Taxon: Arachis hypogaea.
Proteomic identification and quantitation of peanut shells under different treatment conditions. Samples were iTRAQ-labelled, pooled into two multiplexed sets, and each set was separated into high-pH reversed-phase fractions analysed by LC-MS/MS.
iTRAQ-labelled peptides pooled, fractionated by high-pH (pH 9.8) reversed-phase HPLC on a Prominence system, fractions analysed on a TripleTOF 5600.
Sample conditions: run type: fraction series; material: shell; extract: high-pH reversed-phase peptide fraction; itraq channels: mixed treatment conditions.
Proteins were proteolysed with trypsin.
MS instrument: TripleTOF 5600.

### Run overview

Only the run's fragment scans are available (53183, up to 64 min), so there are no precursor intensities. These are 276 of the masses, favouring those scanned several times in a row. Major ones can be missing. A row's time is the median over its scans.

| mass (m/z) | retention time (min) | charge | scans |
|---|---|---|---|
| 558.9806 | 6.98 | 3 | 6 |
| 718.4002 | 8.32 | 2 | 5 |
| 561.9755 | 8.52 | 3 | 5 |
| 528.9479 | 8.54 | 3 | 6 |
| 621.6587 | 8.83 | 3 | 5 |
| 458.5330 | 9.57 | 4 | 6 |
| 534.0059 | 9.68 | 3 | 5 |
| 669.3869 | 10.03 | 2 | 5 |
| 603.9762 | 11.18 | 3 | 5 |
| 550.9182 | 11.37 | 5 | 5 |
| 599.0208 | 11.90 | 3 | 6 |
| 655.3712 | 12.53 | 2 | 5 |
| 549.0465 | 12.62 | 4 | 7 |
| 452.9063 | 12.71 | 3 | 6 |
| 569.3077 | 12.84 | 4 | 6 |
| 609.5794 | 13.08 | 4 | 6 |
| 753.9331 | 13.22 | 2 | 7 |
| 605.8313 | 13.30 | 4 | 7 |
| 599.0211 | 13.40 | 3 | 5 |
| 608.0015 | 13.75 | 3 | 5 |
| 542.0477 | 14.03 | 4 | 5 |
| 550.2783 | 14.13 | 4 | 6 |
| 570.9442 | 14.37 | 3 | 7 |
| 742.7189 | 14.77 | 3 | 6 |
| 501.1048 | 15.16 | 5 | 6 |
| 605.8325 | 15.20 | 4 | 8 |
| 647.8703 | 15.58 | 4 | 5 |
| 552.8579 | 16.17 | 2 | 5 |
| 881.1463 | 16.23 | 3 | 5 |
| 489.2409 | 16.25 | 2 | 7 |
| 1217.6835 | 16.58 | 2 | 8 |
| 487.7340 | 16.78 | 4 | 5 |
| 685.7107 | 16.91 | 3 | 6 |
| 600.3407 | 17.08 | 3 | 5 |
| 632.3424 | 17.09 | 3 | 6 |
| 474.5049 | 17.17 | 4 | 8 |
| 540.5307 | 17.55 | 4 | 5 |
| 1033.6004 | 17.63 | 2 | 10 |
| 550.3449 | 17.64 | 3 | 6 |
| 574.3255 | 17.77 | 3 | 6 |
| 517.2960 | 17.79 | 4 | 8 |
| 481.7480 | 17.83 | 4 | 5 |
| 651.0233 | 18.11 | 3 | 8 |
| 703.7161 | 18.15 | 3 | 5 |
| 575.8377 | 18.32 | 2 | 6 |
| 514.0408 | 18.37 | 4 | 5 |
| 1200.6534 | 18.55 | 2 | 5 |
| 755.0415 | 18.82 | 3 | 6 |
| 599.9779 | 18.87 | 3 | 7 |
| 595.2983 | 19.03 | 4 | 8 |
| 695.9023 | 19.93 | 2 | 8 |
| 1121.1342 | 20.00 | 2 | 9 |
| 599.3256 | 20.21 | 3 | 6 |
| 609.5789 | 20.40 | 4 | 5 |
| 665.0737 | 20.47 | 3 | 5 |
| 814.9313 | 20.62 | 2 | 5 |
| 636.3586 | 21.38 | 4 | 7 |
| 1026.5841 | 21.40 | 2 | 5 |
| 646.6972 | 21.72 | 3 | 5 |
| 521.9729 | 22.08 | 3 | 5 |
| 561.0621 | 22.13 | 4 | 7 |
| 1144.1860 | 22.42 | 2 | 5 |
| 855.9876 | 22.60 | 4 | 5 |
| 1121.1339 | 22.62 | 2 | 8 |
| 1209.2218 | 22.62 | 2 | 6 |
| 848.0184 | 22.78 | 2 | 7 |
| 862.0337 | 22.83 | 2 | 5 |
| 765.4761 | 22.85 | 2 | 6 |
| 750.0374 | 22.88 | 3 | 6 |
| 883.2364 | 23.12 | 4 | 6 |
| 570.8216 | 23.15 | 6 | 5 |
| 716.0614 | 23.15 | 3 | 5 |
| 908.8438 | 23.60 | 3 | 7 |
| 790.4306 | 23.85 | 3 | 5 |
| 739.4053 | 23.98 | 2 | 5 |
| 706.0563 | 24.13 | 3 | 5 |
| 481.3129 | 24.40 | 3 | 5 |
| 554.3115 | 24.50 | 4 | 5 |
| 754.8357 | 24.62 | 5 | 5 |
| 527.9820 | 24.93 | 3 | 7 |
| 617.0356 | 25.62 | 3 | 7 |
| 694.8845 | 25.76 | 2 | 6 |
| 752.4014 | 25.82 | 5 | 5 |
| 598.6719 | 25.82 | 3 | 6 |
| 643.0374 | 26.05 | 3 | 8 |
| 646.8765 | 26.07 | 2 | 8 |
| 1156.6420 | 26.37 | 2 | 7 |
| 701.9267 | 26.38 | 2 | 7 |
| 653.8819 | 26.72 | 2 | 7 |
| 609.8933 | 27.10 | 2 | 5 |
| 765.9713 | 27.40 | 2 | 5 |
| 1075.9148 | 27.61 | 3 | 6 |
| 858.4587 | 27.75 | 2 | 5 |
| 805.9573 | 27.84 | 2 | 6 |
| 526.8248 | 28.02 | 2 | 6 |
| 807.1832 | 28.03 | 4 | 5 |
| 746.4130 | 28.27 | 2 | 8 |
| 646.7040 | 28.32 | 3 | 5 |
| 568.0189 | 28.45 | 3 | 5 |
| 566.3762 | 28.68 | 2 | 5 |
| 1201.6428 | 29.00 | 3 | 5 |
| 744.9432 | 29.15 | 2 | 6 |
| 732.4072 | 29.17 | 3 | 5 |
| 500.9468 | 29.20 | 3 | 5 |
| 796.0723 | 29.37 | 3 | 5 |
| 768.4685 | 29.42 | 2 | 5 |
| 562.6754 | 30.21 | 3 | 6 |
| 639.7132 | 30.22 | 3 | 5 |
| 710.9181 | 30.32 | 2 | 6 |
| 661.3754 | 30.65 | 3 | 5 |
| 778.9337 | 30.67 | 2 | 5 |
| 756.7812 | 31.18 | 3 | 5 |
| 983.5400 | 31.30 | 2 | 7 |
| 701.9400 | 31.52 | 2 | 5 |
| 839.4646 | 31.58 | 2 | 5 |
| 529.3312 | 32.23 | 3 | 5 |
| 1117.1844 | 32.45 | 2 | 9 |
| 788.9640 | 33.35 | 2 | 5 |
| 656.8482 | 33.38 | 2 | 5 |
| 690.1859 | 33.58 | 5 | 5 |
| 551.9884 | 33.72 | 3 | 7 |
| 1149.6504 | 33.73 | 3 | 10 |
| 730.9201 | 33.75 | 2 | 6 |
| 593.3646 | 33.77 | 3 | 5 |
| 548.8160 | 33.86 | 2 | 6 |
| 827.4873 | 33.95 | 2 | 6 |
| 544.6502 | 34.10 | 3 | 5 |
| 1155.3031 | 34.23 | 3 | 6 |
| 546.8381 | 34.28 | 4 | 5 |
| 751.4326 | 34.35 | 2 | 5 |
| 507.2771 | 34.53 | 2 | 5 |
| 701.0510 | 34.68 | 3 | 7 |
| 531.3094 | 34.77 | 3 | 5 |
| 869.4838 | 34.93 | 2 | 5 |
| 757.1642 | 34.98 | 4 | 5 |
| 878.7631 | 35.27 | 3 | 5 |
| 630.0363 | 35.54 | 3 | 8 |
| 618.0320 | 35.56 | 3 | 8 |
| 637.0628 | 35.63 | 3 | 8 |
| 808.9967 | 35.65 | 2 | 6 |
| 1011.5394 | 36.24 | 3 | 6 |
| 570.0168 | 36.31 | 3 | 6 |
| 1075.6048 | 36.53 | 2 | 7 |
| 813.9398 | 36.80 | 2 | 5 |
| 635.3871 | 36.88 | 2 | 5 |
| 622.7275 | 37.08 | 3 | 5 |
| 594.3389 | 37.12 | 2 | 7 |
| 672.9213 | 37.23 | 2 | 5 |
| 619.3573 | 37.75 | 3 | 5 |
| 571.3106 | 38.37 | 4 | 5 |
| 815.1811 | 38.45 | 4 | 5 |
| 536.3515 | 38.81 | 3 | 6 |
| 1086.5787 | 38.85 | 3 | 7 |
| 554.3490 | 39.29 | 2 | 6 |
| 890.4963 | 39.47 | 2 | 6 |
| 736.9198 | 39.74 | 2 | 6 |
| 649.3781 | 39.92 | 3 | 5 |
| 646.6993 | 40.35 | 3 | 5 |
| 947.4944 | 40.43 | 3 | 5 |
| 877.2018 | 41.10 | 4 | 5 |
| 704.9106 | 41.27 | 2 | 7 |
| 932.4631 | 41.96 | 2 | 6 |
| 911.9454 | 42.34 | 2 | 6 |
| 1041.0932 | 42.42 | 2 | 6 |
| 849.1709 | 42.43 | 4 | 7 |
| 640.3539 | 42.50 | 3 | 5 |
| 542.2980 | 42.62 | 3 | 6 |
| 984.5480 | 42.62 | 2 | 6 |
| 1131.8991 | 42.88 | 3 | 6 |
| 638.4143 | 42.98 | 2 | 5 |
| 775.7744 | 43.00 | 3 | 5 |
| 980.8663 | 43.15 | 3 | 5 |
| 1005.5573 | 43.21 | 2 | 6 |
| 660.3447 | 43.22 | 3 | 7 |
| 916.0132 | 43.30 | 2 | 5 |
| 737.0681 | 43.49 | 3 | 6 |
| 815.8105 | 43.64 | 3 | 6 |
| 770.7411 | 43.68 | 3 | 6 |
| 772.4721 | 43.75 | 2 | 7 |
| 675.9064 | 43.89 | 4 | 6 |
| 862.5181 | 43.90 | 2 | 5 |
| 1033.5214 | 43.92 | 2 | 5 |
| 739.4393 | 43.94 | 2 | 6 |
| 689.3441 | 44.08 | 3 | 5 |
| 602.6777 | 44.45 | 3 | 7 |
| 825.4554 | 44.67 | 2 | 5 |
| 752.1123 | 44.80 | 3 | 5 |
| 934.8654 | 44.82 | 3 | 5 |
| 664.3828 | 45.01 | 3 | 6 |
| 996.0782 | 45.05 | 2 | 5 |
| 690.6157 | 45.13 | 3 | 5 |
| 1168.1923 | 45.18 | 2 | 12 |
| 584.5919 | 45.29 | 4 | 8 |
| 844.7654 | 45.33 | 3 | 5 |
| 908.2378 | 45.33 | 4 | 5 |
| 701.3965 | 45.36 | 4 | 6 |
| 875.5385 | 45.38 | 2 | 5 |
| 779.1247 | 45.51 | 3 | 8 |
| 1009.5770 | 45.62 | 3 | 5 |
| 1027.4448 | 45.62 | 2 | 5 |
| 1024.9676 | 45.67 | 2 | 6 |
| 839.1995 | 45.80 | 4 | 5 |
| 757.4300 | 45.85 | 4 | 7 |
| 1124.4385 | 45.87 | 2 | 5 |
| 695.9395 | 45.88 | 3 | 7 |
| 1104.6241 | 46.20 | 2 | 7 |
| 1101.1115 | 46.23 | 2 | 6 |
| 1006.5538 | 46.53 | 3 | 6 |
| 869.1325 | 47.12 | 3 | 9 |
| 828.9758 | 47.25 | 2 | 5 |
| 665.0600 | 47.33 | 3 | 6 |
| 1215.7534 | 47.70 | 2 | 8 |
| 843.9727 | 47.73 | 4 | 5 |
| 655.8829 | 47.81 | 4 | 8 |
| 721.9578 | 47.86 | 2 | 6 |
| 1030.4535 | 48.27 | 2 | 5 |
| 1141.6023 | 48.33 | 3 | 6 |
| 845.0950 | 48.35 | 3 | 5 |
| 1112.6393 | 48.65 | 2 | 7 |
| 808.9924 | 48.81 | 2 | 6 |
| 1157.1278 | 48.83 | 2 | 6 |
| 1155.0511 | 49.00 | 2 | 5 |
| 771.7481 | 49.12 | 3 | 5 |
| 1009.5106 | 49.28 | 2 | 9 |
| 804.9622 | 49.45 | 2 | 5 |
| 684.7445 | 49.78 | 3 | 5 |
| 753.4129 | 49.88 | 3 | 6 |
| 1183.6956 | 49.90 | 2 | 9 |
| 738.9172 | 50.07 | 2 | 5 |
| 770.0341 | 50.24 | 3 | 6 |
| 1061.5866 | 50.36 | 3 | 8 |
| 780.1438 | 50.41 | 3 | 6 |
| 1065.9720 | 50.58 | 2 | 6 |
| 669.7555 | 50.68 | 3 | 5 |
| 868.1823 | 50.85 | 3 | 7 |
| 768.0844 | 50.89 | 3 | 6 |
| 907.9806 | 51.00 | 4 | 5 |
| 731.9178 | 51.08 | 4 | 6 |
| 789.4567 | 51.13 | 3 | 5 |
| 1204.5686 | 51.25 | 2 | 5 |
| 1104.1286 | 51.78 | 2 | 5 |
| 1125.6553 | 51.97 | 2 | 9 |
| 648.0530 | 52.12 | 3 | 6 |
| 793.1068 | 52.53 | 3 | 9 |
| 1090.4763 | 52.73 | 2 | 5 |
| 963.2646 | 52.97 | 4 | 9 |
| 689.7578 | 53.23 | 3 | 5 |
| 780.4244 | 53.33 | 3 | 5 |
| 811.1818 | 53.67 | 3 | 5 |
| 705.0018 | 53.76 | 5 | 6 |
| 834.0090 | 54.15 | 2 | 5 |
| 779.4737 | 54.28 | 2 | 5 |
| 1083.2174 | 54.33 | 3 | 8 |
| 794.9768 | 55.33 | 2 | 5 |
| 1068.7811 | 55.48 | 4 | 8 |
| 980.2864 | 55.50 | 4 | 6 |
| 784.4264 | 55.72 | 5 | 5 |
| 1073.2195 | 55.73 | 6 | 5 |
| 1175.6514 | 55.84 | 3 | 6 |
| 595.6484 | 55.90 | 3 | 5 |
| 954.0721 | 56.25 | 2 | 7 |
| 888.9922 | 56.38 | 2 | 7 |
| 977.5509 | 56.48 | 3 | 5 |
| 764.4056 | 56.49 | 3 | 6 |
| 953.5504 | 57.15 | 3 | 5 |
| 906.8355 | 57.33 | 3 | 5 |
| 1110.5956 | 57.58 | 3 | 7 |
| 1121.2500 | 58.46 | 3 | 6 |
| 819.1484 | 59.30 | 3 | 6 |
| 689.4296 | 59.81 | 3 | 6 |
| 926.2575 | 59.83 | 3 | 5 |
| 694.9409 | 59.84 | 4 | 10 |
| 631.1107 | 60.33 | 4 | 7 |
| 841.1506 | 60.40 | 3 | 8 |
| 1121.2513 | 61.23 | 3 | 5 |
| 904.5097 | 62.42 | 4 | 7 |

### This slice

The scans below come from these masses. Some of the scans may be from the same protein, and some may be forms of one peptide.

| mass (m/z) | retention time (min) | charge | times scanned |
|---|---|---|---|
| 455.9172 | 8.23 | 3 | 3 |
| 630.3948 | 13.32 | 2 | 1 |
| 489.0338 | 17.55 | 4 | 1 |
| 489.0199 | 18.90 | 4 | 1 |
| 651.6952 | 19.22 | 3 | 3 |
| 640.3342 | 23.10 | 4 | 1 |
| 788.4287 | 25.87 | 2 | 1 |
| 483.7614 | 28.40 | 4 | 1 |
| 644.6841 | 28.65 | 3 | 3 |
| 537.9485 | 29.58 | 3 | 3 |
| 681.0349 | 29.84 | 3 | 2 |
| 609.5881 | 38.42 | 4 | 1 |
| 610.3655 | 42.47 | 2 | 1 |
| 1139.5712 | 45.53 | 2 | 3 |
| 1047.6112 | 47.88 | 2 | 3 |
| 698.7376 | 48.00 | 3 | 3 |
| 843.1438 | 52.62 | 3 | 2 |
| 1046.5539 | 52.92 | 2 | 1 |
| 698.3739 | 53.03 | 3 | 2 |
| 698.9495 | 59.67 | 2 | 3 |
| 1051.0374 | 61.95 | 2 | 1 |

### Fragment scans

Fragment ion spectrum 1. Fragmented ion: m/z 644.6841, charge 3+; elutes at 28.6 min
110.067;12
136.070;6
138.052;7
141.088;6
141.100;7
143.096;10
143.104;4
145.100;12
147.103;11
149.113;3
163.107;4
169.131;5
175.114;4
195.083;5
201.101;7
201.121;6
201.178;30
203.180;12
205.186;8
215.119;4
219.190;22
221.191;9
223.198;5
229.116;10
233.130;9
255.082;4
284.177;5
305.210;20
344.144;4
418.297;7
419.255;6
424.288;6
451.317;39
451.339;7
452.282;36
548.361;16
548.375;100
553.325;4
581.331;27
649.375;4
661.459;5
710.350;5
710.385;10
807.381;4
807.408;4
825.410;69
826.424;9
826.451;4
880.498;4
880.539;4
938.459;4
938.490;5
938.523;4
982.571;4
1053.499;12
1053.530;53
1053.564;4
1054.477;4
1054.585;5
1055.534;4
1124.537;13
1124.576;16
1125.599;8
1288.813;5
Sequence: [+304.2054]-FEEDLDAM[+15.9949]LPK[+304.2054]
Match probability: 0.99
Peak labels:
| m/z | ion |
|---|---|
| 424.288 | a1 |
| 451.317 | y1 |
| 452.282 | b1 |
| 548.375 | y2 |
| 553.325 | a2 |
| 581.331 | b2 |
| 661.459 | y3 |
| 807.381 | b4-18 |
| 825.410 | b4 |
| 938.490 | b5 |
| 1053.499 | b6 |
| 1124.537 | b7 |

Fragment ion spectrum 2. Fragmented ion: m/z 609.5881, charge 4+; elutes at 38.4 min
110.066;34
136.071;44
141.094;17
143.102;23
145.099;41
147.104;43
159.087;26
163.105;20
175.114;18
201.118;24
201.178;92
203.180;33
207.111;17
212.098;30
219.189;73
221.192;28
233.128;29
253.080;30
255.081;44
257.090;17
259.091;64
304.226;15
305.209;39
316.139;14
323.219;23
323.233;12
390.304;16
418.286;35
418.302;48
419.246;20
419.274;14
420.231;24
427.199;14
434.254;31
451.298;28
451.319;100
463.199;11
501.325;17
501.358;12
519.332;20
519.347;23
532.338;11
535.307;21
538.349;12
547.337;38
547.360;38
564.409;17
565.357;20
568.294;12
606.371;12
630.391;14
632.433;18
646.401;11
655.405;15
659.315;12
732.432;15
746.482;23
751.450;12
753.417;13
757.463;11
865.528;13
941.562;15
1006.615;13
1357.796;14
Sequence: [+304.2054]-ITLNFNPNPYFEETK[+304.2054]
Match probability: 0.90
Peak labels:
| m/z | ion |
|---|---|
| 390.304 | a1 |
| 418.302 | b1 |
| 451.319 | y1 |
| 501.325 | b2-18 |
| 519.347 | b2 |
| 632.433 | b3 |
| 746.482 | b4 |

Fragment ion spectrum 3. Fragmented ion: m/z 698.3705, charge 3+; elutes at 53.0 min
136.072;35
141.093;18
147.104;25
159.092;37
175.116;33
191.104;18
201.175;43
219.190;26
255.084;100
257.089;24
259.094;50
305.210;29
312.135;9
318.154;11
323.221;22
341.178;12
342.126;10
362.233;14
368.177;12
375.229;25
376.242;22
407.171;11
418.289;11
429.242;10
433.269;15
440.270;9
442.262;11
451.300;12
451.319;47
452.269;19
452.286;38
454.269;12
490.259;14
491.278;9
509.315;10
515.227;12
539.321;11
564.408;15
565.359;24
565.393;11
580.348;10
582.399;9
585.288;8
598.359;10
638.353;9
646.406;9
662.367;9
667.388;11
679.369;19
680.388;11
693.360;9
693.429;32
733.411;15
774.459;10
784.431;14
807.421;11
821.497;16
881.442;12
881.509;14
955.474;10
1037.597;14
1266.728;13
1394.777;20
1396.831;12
Sequence: [+304.2054]-FLQQPDEFFFN[+0.9840]SLR
Match probability: 0.95
Peak labels:
| m/z | ion |
|---|---|
| 175.116 | y1 |
| 305.210 | intact tag |
| 375.229 | y3 |
| 452.286 | b1 |
| 490.259 | y4 |
| 565.359 | b2 |
| 693.429 | b3 |
| 821.497 | b4 |

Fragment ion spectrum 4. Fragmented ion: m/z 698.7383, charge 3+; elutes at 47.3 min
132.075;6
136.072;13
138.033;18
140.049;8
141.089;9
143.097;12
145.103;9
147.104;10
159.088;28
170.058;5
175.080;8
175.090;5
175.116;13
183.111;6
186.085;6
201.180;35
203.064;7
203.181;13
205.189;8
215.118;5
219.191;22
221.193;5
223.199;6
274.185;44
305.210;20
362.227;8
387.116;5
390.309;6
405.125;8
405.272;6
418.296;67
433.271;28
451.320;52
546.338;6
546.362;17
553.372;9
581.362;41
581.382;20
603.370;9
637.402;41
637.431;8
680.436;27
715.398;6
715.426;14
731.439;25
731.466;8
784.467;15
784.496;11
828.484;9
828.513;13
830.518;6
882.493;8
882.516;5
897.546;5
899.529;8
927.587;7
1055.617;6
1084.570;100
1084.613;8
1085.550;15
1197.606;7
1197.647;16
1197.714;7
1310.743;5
Sequence: [+304.2054]-IYVSDSDILFWK[+304.2054]
Match probability: 0.99
Peak labels:
| m/z | ion |
|---|---|
| 390.309 | a1 |
| 405.125 | int(SDSD) |
| 418.296 | b1 |
| 451.320 | y1 |
| 553.372 | a2 |
| 581.362 | b2 |
| 637.402 | y2 |
| 680.436 | b3 |
| 784.467 | y3 |
| 882.493 | b5 |
| 897.546 | y4 |
| 1197.647 | b8 |

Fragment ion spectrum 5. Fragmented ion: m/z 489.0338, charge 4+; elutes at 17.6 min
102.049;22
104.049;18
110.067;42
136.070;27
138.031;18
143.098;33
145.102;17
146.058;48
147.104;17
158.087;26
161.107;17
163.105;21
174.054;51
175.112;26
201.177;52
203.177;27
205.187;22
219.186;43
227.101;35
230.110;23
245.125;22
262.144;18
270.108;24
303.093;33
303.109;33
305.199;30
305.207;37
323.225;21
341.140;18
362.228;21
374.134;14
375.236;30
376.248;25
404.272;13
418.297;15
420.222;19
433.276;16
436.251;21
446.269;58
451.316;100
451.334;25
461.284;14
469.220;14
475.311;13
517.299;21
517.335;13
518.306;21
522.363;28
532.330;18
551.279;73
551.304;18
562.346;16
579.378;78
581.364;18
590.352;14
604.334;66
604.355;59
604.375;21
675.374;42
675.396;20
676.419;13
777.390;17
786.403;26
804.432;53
Sequence: [+304.2054]-MDPELENQIGAK[+304.2054]
Match probability: 0.98
Peak labels:
| m/z | ion |
|---|---|
| 436.251 | b1 |
| 451.316 | y1 |
| 522.363 | y2 |
| 551.279 | b2 |
| 562.346 | y3-17 |
| 579.378 | y3 |
| 777.390 | b4 |

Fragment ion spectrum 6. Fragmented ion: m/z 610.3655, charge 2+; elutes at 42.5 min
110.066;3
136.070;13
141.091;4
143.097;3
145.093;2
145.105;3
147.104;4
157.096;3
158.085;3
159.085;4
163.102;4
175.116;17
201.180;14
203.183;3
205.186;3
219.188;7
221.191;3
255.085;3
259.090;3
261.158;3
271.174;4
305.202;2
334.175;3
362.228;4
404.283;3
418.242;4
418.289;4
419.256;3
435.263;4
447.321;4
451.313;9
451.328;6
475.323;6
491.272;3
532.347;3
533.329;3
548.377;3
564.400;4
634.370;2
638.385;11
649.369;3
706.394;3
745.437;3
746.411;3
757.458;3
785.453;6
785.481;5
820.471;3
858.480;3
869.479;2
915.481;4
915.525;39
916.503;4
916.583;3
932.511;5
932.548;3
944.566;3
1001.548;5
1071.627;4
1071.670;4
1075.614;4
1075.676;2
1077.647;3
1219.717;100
Sequence: [+304.2054]-GLYFFLR
Match probability: 0.99
Peak labels:
| m/z | ion |
|---|---|
| 175.116 | y1 |
| 271.174 | y2-17 |
| 362.228 | b1 |
| 418.242 | y3-17 |
| 435.263 | y3 |
| 447.321 | a2 |
| 475.323 | b2 |
| 638.385 | b3 |
| 785.453 | b4 |
| 858.480 | y6 |
| 932.511 | b5 |

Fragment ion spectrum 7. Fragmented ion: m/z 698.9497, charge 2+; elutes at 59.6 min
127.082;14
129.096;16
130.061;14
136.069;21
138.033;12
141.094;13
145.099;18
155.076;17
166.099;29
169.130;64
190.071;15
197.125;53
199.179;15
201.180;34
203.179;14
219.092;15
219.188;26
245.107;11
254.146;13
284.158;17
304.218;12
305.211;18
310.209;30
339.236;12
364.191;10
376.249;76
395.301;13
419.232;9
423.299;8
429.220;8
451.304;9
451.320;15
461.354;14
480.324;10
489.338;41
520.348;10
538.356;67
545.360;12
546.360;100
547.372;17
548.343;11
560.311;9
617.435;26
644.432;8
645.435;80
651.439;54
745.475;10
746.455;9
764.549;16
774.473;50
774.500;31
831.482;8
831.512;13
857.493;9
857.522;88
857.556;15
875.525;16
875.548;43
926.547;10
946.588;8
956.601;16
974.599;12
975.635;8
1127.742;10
Sequence: unassigned

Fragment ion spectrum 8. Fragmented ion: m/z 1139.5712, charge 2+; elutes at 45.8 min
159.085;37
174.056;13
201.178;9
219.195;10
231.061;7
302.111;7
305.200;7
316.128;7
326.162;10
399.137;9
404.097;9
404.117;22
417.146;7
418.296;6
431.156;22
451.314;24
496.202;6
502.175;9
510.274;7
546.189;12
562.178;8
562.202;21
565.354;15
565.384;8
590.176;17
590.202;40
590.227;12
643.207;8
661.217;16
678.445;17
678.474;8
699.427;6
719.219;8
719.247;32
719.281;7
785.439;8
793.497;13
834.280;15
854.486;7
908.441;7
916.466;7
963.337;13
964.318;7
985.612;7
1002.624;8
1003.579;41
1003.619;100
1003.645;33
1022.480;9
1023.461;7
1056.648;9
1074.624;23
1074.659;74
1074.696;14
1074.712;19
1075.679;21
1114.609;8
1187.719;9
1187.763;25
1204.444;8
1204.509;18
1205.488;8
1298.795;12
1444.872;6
Sequence: [+42.0106]-MDDWEDEQIAPIDLNK[+304.2054]
Match probability: 0.99
Peak labels:
| m/z | ion |
|---|---|
| 174.056 | b1 |
| 404.117 | b3 |
| 431.156 | int(DWE) |
| 451.314 | y1 |
| 502.175 | int(EDEQ) |
| 565.354 | y2 |
| 590.202 | b4 |
| 678.445 | y3 |
| 719.247 | b5 |
| 985.612 | y6-18 |
| 1003.619 | y6 |
| 1056.648 | y7-18 |
| 1074.659 | y7 |
| 1187.719 | y8 |
| 1204.444 | b9 |

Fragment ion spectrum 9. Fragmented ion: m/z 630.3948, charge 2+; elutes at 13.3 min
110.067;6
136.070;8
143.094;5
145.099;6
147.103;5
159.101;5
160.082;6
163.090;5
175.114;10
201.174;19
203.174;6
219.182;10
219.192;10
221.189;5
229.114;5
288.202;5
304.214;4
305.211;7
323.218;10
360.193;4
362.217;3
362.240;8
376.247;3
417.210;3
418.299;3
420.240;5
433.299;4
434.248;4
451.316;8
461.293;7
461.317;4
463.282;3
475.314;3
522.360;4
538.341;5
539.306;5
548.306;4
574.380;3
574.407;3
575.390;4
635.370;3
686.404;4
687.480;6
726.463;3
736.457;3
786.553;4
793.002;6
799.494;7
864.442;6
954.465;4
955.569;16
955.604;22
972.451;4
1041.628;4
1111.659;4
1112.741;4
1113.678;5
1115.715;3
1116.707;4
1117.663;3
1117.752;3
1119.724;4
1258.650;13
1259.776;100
Sequence: [+304.2054]-GVLIVNNAR
Match probability: 0.90
Peak labels:
| m/z | ion |
|---|---|
| 229.114 | y4-17^2 |
| 360.193 | y3 |
| 362.240 | b1 |
| 461.317 | b2 |
| 574.380 | b3 |
| 686.404 | y6 |
| 687.480 | b4 |
| 786.553 | b5 |
| 799.494 | y7 |

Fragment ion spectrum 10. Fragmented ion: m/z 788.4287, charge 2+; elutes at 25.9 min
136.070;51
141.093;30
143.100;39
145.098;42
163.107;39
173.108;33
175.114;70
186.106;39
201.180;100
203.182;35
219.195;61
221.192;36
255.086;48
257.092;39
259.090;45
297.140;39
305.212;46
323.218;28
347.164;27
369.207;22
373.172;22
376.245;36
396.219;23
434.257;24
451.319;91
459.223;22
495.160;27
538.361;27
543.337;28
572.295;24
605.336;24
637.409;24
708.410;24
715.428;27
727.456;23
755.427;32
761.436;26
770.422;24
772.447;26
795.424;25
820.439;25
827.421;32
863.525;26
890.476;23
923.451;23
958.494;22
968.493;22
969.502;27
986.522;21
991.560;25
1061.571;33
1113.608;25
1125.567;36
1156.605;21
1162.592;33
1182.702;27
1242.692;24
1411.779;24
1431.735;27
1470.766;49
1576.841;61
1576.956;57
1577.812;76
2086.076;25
Sequence: unassigned

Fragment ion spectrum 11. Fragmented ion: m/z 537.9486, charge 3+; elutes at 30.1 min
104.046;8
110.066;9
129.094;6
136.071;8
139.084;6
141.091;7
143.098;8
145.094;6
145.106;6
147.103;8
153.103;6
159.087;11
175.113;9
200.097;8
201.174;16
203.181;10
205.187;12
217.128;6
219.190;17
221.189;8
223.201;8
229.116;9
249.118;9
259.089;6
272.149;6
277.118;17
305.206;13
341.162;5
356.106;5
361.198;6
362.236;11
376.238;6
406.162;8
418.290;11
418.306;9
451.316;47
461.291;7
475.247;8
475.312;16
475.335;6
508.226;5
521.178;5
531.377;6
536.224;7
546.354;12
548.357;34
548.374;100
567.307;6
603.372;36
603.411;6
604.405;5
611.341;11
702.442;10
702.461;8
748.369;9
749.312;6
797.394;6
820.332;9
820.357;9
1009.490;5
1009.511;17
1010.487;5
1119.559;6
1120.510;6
Sequence: FEEDLDAMLPK[+304.2054]
Match probability: 0.99
Peak labels:
| m/z | ion |
|---|---|
| 277.118 | b2 |
| 406.162 | b3 |
| 451.316 | y1 |
| 521.178 | b4 |
| 548.374 | y2 |
| 749.312 | b6 |
| 820.332 | b7 |

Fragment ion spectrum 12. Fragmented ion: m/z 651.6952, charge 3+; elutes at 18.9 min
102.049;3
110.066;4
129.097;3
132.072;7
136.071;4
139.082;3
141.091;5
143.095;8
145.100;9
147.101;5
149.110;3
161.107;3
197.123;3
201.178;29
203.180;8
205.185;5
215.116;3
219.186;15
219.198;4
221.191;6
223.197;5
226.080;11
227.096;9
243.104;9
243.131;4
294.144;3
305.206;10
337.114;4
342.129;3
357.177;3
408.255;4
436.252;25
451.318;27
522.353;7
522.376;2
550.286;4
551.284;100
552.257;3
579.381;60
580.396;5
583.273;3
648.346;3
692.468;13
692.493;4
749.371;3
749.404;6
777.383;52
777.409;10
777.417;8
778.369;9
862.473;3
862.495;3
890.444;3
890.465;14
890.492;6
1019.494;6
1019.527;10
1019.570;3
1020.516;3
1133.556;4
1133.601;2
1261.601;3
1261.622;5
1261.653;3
The same neutral mass as scan 5, at another charge. Recurring here: that scan's b1, b2, b4, y1, y2 and y3.
Sequence: [+304.2054]-MDPELENQIGAK[+304.2054]
Match probability: 0.99
Peak labels:
| m/z | ion |
|---|---|
| 342.129 | int(DPE) |
| 357.177 | int(LEN) |
| 408.255 | a1 |
| 436.252 | b1 |
| 451.318 | y1 |
| 522.353 | y2 |
| 551.284 | b2 |
| 579.381 | y3 |
| 583.273 | int(PELEN) |
| 648.346 | b3 |
| 692.468 | y4 |
| 777.383 | b4 |
| 862.473 | a5 |
| 890.465 | b5 |
| 1019.494 | b6 |
| 1133.556 | b7 |
| 1261.601 | b8 |

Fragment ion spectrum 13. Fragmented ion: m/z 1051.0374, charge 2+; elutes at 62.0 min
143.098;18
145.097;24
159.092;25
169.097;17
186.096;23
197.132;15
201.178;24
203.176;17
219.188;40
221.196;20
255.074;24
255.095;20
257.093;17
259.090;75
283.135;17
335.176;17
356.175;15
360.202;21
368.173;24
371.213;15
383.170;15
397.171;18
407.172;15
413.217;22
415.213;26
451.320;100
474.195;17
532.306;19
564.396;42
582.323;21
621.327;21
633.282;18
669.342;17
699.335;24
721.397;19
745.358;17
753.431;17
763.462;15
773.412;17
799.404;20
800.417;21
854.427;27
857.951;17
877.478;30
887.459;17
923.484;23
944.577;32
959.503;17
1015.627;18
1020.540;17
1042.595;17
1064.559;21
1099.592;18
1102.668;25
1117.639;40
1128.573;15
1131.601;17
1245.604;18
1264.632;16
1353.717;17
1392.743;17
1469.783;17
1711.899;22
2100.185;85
Sequence: unidentified

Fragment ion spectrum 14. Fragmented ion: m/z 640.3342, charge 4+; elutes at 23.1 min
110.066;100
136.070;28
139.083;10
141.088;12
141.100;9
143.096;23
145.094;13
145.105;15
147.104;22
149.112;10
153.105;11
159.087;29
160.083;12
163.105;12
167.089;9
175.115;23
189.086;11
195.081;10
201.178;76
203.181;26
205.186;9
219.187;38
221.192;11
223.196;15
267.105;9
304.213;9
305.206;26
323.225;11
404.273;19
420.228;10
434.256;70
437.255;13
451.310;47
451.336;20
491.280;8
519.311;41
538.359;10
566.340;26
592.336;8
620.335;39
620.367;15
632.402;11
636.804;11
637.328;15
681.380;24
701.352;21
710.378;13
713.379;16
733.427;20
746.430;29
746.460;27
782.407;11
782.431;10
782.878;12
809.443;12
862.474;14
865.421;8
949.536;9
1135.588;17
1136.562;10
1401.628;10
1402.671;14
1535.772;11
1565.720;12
Sequence: [+304.2054]-EWLESQ[+0.9840]GHEYIVTDDK[+304.2054]
Match probability: 0.65
Other possibilities: [+304.2054]-EWLESQGHEYIVTDDK[+304.2054] with an M+1 precursor (prob. 0.25)
Peak labels (best match):
| m/z | ion |
|---|---|
| 434.256 | b1 |
| 451.310 | y1 |
| 566.340 | y2 |
| 592.336 | a2 |
| 620.335 | b2 |
| 636.804 | b8^2 |
| 681.380 | y3 |
| 733.427 | b3 |
| 782.431 | y4 |
| 782.878 | b10^2 |
| 862.474 | b4 |

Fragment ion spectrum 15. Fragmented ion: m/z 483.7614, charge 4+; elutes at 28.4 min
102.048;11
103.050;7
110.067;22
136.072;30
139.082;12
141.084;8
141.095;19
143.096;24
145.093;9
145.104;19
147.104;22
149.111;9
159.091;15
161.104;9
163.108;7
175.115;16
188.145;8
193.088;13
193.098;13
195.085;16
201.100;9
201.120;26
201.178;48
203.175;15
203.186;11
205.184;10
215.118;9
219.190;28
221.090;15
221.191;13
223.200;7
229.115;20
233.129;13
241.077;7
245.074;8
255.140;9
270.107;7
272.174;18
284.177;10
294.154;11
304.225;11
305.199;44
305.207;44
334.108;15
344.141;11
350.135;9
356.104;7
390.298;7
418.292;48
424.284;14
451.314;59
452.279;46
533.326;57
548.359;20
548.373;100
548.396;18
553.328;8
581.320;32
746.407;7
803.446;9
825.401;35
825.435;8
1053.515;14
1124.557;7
The same neutral mass as scan 1, at another charge and at about the same time. The peaks in common include scan 1's b1, b2, b4, b6, b7, y1 and y2.
Sequence: [+304.2054]-FEEDLDAM[+15.9949]LPK[+304.2054]
Match probability: 0.99
Peak labels:
| m/z | ion |
|---|---|
| 334.108 | int(DAM[+15.9949]) |
| 424.284 | a1 |
| 451.314 | y1 |
| 452.279 | b1 |
| 548.373 | y2 |
| 553.328 | a2 |
| 581.320 | b2 |
| 825.401 | b4 |
| 1053.515 | b6 |
| 1124.557 | b7 |

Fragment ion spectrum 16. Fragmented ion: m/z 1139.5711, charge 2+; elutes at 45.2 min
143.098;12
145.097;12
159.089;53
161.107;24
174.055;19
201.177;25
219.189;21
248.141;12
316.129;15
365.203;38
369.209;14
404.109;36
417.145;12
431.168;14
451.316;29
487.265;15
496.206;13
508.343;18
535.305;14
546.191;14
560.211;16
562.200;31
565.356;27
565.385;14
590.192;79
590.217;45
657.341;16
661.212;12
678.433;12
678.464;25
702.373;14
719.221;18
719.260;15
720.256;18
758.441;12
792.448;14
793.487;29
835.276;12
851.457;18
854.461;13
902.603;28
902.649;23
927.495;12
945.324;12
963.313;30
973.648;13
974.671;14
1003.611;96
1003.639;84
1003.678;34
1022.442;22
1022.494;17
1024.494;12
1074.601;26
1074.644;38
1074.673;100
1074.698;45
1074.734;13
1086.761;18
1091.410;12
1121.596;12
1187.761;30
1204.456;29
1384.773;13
Same precursor as scan 8. Recurring here: scan 8's b3, b4, b9, y1, y2, y3, y6 and y7.
Sequence: [+42.0106]-MDDWEDEQIAPIDLNK[+304.2054]
Match probability: 0.99
Peak labels:
| m/z | ion |
|---|---|
| 159.089 | immonium W |
| 174.055 | b1 |
| 404.109 | b3 |
| 451.316 | y1 |
| 565.356 | y2 |
| 590.192 | b4 |
| 678.433 | y3 |
| 719.221 | b5 |
| 793.487 | y4 |
| 963.313 | b7 |
| 1003.611 | y6 |
| 1074.644 | y7 |
| 1204.456 | b9 |

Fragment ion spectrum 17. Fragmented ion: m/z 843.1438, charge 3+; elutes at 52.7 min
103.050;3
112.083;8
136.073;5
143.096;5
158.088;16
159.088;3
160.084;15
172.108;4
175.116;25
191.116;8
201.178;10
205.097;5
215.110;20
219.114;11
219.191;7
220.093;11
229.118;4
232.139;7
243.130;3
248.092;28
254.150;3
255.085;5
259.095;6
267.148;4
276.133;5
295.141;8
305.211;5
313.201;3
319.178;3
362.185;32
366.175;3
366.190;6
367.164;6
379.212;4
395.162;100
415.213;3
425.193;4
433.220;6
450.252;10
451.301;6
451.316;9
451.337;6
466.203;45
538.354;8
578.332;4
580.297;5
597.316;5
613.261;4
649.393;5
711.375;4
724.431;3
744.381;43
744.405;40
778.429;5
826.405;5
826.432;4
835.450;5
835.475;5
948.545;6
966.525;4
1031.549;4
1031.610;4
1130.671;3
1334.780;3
Sequence: [+304.2054]-SSVAEGLTVEGILENWSK[+304.2054]
Match probability: 0.90
Peak labels:
| m/z | ion |
|---|---|
| 451.316 | y1 |
| 538.354 | y2 |
| 649.393 | b4 |
| 724.431 | y3 |
| 778.429 | b5 |
| 835.450 | b6 |
| 948.545 | b7 |
| 966.525 | y15-18^2 |

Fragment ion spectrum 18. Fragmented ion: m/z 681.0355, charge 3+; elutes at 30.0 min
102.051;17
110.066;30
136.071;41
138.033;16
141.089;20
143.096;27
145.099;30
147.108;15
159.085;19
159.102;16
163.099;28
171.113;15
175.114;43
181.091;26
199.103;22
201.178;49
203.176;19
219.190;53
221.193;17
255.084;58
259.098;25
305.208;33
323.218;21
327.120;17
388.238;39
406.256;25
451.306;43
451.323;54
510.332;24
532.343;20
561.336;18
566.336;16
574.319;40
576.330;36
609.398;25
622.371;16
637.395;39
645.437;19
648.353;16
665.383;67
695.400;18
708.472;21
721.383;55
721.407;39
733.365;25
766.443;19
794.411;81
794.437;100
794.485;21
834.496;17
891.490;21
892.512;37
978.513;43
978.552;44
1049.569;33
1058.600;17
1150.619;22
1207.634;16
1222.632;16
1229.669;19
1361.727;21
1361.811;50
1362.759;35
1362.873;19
Sequence: [+304.2054]-TSTAEPTASGIFWNVR
Match probability: 0.99
Peak labels:
| m/z | ion |
|---|---|
| 388.238 | y3 |
| 574.319 | y4 |
| 576.330 | b3-18 |
| 637.395 | a4 |
| 665.383 | b4 |
| 721.383 | y5 |
| 794.437 | b5 |
| 891.490 | b6 |
| 978.513 | y8 |
| 1049.569 | y9 |
| 1150.619 | y10 |
| 1207.634 | b10 |
| 1229.669 | y11-18 |

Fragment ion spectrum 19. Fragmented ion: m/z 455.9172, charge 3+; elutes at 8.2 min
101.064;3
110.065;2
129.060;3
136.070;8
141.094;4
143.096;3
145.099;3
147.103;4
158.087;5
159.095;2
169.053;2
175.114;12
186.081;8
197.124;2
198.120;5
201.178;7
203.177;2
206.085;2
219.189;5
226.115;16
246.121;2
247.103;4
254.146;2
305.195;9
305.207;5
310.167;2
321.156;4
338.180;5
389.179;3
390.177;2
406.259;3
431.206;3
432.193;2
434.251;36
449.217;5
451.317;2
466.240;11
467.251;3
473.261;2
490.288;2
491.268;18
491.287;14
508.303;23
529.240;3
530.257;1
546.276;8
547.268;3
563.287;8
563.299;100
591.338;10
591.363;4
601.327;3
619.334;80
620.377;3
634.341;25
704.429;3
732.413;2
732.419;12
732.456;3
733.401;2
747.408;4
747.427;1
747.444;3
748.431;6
Sequence: [+304.2054]-EGQLAPQYR
Match probability: 0.99
Peak labels:
| m/z | ion |
|---|---|
| 321.156 | y2-17 |
| 338.180 | y2 |
| 389.179 | int(PQY) |
| 406.259 | a1 |
| 434.251 | b1 |
| 449.217 | y3-17 |
| 466.240 | y3 |
| 473.261 | b2-18 |
| 491.268 | b2 |
| 546.276 | y4-17 |
| 563.299 | y4 |
| 591.338 | a3 |
| 601.327 | b3-18 |
| 619.334 | b3 |
| 634.341 | y5 |
| 732.419 | b4 |
| 747.408 | y6 |

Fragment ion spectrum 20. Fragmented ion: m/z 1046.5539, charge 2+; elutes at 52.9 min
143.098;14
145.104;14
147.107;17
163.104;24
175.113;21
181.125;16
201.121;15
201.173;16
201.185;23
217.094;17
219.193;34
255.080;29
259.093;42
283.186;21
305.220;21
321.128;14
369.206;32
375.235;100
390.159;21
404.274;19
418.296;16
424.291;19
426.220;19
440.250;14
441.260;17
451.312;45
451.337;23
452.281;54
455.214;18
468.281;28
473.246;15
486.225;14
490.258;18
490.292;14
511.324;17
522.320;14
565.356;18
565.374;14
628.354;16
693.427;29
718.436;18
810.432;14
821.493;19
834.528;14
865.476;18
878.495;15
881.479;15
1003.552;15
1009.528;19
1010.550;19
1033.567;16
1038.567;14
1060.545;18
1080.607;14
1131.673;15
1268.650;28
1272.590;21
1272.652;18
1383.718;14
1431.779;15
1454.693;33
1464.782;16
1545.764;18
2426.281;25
Relative to scan 3, this peptide measures about 1.00 Da lighter. Shared peaks include scan 3's b1, b3, b4 and y3.
Sequence: [+304.2054]-FLQQPDEFFFNSLR
Match probability: 0.90
Peak labels:
| m/z | ion |
|---|---|
| 375.235 | y3 |
| 424.291 | a1 |
| 452.281 | b1 |
| 565.374 | b2 |
| 693.427 | b3 |
| 821.493 | b4 |
| 1033.567 | b6 |

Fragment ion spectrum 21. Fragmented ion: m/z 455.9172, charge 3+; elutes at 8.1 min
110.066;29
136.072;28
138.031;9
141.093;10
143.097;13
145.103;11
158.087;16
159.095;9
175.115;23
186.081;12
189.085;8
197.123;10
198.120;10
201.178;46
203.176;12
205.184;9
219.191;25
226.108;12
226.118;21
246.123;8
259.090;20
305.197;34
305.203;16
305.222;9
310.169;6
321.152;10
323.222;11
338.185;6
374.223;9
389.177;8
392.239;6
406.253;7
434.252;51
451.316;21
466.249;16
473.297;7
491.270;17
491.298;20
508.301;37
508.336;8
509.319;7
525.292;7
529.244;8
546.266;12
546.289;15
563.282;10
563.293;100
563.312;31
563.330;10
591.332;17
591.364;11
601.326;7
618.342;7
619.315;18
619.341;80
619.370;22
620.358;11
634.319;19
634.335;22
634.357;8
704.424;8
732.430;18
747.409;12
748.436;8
Same precursor as scan 19 and at about the same time. The peaks in common include scan 19's b2, b3, b4, y2, y3, y4, y5 and y6.
Sequence: [+304.2054]-EGQLAPQYR
Match probability: 0.99
Peak labels:
| m/z | ion |
|---|---|
| 321.152 | y2-17 |
| 338.185 | y2 |
| 406.253 | a1 |
| 434.252 | b1 |
| 466.249 | y3 |
| 491.270 | b2 |
| 546.266 | y4-17 |
| 563.293 | y4 |
| 591.332 | a3 |
| 601.326 | b3-18 |
| 619.341 | b3 |
| 634.335 | y5 |
| 704.424 | a4 |
| 732.430 | b4 |
| 747.409 | y6 |

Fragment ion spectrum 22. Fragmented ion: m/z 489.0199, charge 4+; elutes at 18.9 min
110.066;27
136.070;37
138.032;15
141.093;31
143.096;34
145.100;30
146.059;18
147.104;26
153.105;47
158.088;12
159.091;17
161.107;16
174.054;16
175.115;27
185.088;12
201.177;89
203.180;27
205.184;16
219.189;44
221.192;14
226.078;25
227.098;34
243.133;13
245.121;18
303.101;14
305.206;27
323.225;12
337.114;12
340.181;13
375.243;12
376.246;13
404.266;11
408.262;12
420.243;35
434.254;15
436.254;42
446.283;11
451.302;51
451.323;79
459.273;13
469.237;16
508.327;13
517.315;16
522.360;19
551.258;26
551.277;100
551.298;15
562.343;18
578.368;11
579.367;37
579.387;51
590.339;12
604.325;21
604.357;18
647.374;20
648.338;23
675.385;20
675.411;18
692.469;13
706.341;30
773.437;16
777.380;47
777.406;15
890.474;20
The same neutral mass as scan 12, in a different charge state and at about the same time. The peaks in common include that scan's b2, b3, b4, b5, y1, y2, y3 and y4.
Sequence: [+304.2054]-MDPELENQIGAK[+304.2054]
Match probability: 0.99
Peak labels:
| m/z | ion |
|---|---|
| 408.262 | a1 |
| 436.254 | b1 |
| 451.323 | y1 |
| 459.273 | y6-17^2 |
| 522.360 | y2 |
| 551.277 | b2 |
| 562.343 | y3-17 |
| 579.367 | y3 |
| 648.338 | b3 |
| 692.469 | y4 |
| 777.380 | b4 |
| 890.474 | b5 |

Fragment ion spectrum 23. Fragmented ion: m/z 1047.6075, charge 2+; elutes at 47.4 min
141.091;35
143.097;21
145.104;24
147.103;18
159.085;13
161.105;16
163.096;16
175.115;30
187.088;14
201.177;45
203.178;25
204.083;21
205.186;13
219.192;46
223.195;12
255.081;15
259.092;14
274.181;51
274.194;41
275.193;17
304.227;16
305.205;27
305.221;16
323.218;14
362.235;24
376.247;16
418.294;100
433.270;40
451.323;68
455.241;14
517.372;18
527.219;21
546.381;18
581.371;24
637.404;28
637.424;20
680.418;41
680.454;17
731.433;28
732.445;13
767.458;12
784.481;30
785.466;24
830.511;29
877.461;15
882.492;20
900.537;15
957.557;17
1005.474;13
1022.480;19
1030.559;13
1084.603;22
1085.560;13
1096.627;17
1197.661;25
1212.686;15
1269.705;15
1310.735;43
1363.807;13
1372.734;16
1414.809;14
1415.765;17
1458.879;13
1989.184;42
The same neutral mass as scan 4, in a different charge state and at about the same time. Recurring here: scan 4's b1, b2, b5, b8, y1, y2 and y3.
Sequence: [+304.2054]-IYVSDSDILFWK[+304.2054]
Match probability: 0.99
Peak labels:
| m/z | ion |
|---|---|
| 418.294 | b1 |
| 451.323 | y1 |
| 581.371 | b2 |
| 637.404 | y2 |
| 680.418 | b3 |
| 767.458 | b4 |
| 784.481 | y3 |
| 882.492 | b5 |
| 1197.661 | b8 |
| 1212.686 | y7 |
| 1310.735 | b9 |

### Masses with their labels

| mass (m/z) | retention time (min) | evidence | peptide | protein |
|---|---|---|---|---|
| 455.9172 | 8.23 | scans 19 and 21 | [+304.2054]-EGQLAPQYR | Formate dehydrogenase, mitochondrial (A0A444Z225) |
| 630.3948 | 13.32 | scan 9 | [+304.2054]-GVLIVNNAR | Formate dehydrogenase, mitochondrial (A0A444Z225) |
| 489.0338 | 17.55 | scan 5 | [+304.2054]-MDPELENQIGAK[+304.2054] | Formate dehydrogenase, mitochondrial (A0A444Z225) |
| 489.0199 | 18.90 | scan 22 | [+304.2054]-MDPELENQIGAK[+304.2054] | Formate dehydrogenase, mitochondrial (A0A444Z225) |
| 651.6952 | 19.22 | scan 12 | [+304.2054]-MDPELENQIGAK[+304.2054] | Formate dehydrogenase, mitochondrial (A0A444Z225) |
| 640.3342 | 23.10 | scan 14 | [+304.2054]-EWLESQ[+0.9840]GHEYIVTDDK[+304.2054] (uncertain) | Formate dehydrogenase, mitochondrial (A0A444Z225) |
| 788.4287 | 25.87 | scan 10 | no label | - |
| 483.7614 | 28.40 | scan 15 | [+304.2054]-FEEDLDAM[+15.9949]LPK[+304.2054] | Formate dehydrogenase, mitochondrial (A0A444Z225) |
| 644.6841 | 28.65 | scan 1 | [+304.2054]-FEEDLDAM[+15.9949]LPK[+304.2054] | Formate dehydrogenase, mitochondrial (A0A444Z225) |
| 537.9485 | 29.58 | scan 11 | FEEDLDAMLPK[+304.2054] | Formate dehydrogenase, mitochondrial (A0A444Z225) |
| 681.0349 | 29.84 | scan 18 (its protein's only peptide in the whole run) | [+304.2054]-TSTAEPTASGIFWNVR | Peptide N-acetyl-beta-D-glucosaminyl asparaginase amidase A N-terminal domain-containing protein (A0A445C531) (rests on one peptide) |
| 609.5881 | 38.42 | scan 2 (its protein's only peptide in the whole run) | [+304.2054]-ITLNFNPNPYFEETK[+304.2054] | Uncharacterized protein (A0A445EJD7) (rests on one peptide) |
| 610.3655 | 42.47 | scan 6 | [+304.2054]-GLYFFLR | Beta-galactosidase (A0A445AAT1) |
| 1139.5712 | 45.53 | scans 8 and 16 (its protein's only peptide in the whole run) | [+42.0106]-MDDWEDEQIAPIDLNK[+304.2054] | Eukaryotic translation initiation factor 3 subunit J (A0A444YYT7) (rests on one peptide) |
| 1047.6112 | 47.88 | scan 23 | [+304.2054]-IYVSDSDILFWK[+304.2054] | Beta-galactosidase (A0A445AAT1) |
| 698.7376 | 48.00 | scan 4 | [+304.2054]-IYVSDSDILFWK[+304.2054] | Beta-galactosidase (A0A445AAT1) |
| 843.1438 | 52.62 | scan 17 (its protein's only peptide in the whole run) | [+304.2054]-SSVAEGLTVEGILENWSK[+304.2054] | Uncharacterized protein (A0A444ZLV0) (rests on one peptide) |
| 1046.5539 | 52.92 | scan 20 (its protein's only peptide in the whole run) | [+304.2054]-FLQQPDEFFFNSLR | L-cysteine desulfhydrase (A0A6B9VA39) (rests on one peptide) |
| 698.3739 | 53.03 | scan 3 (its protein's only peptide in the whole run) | [+304.2054]-FLQQPDEFFFN[+0.9840]SLR | L-cysteine desulfhydrase (A0A6B9VA39) (rests on one peptide) |
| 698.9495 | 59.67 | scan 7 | no label | - |
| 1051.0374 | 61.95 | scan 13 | no label | - |

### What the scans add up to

- Scans 1, 5, 9, 11, 12, 14, 15, 19, 21 and 22: 5 peptides of Formate dehydrogenase, mitochondrial (Ahy_A05g022553, A0A444Z225). These scans cover residues 66-81, 230-252, 281-289 and 375-383 of its 383 residues.
- Scans 4, 6 and 23: 2 peptides of Beta-galactosidase (Ahy_B03g068786, A0A445AAT1). These scans cover residues 216-222 and 617-628 of its 993 residues.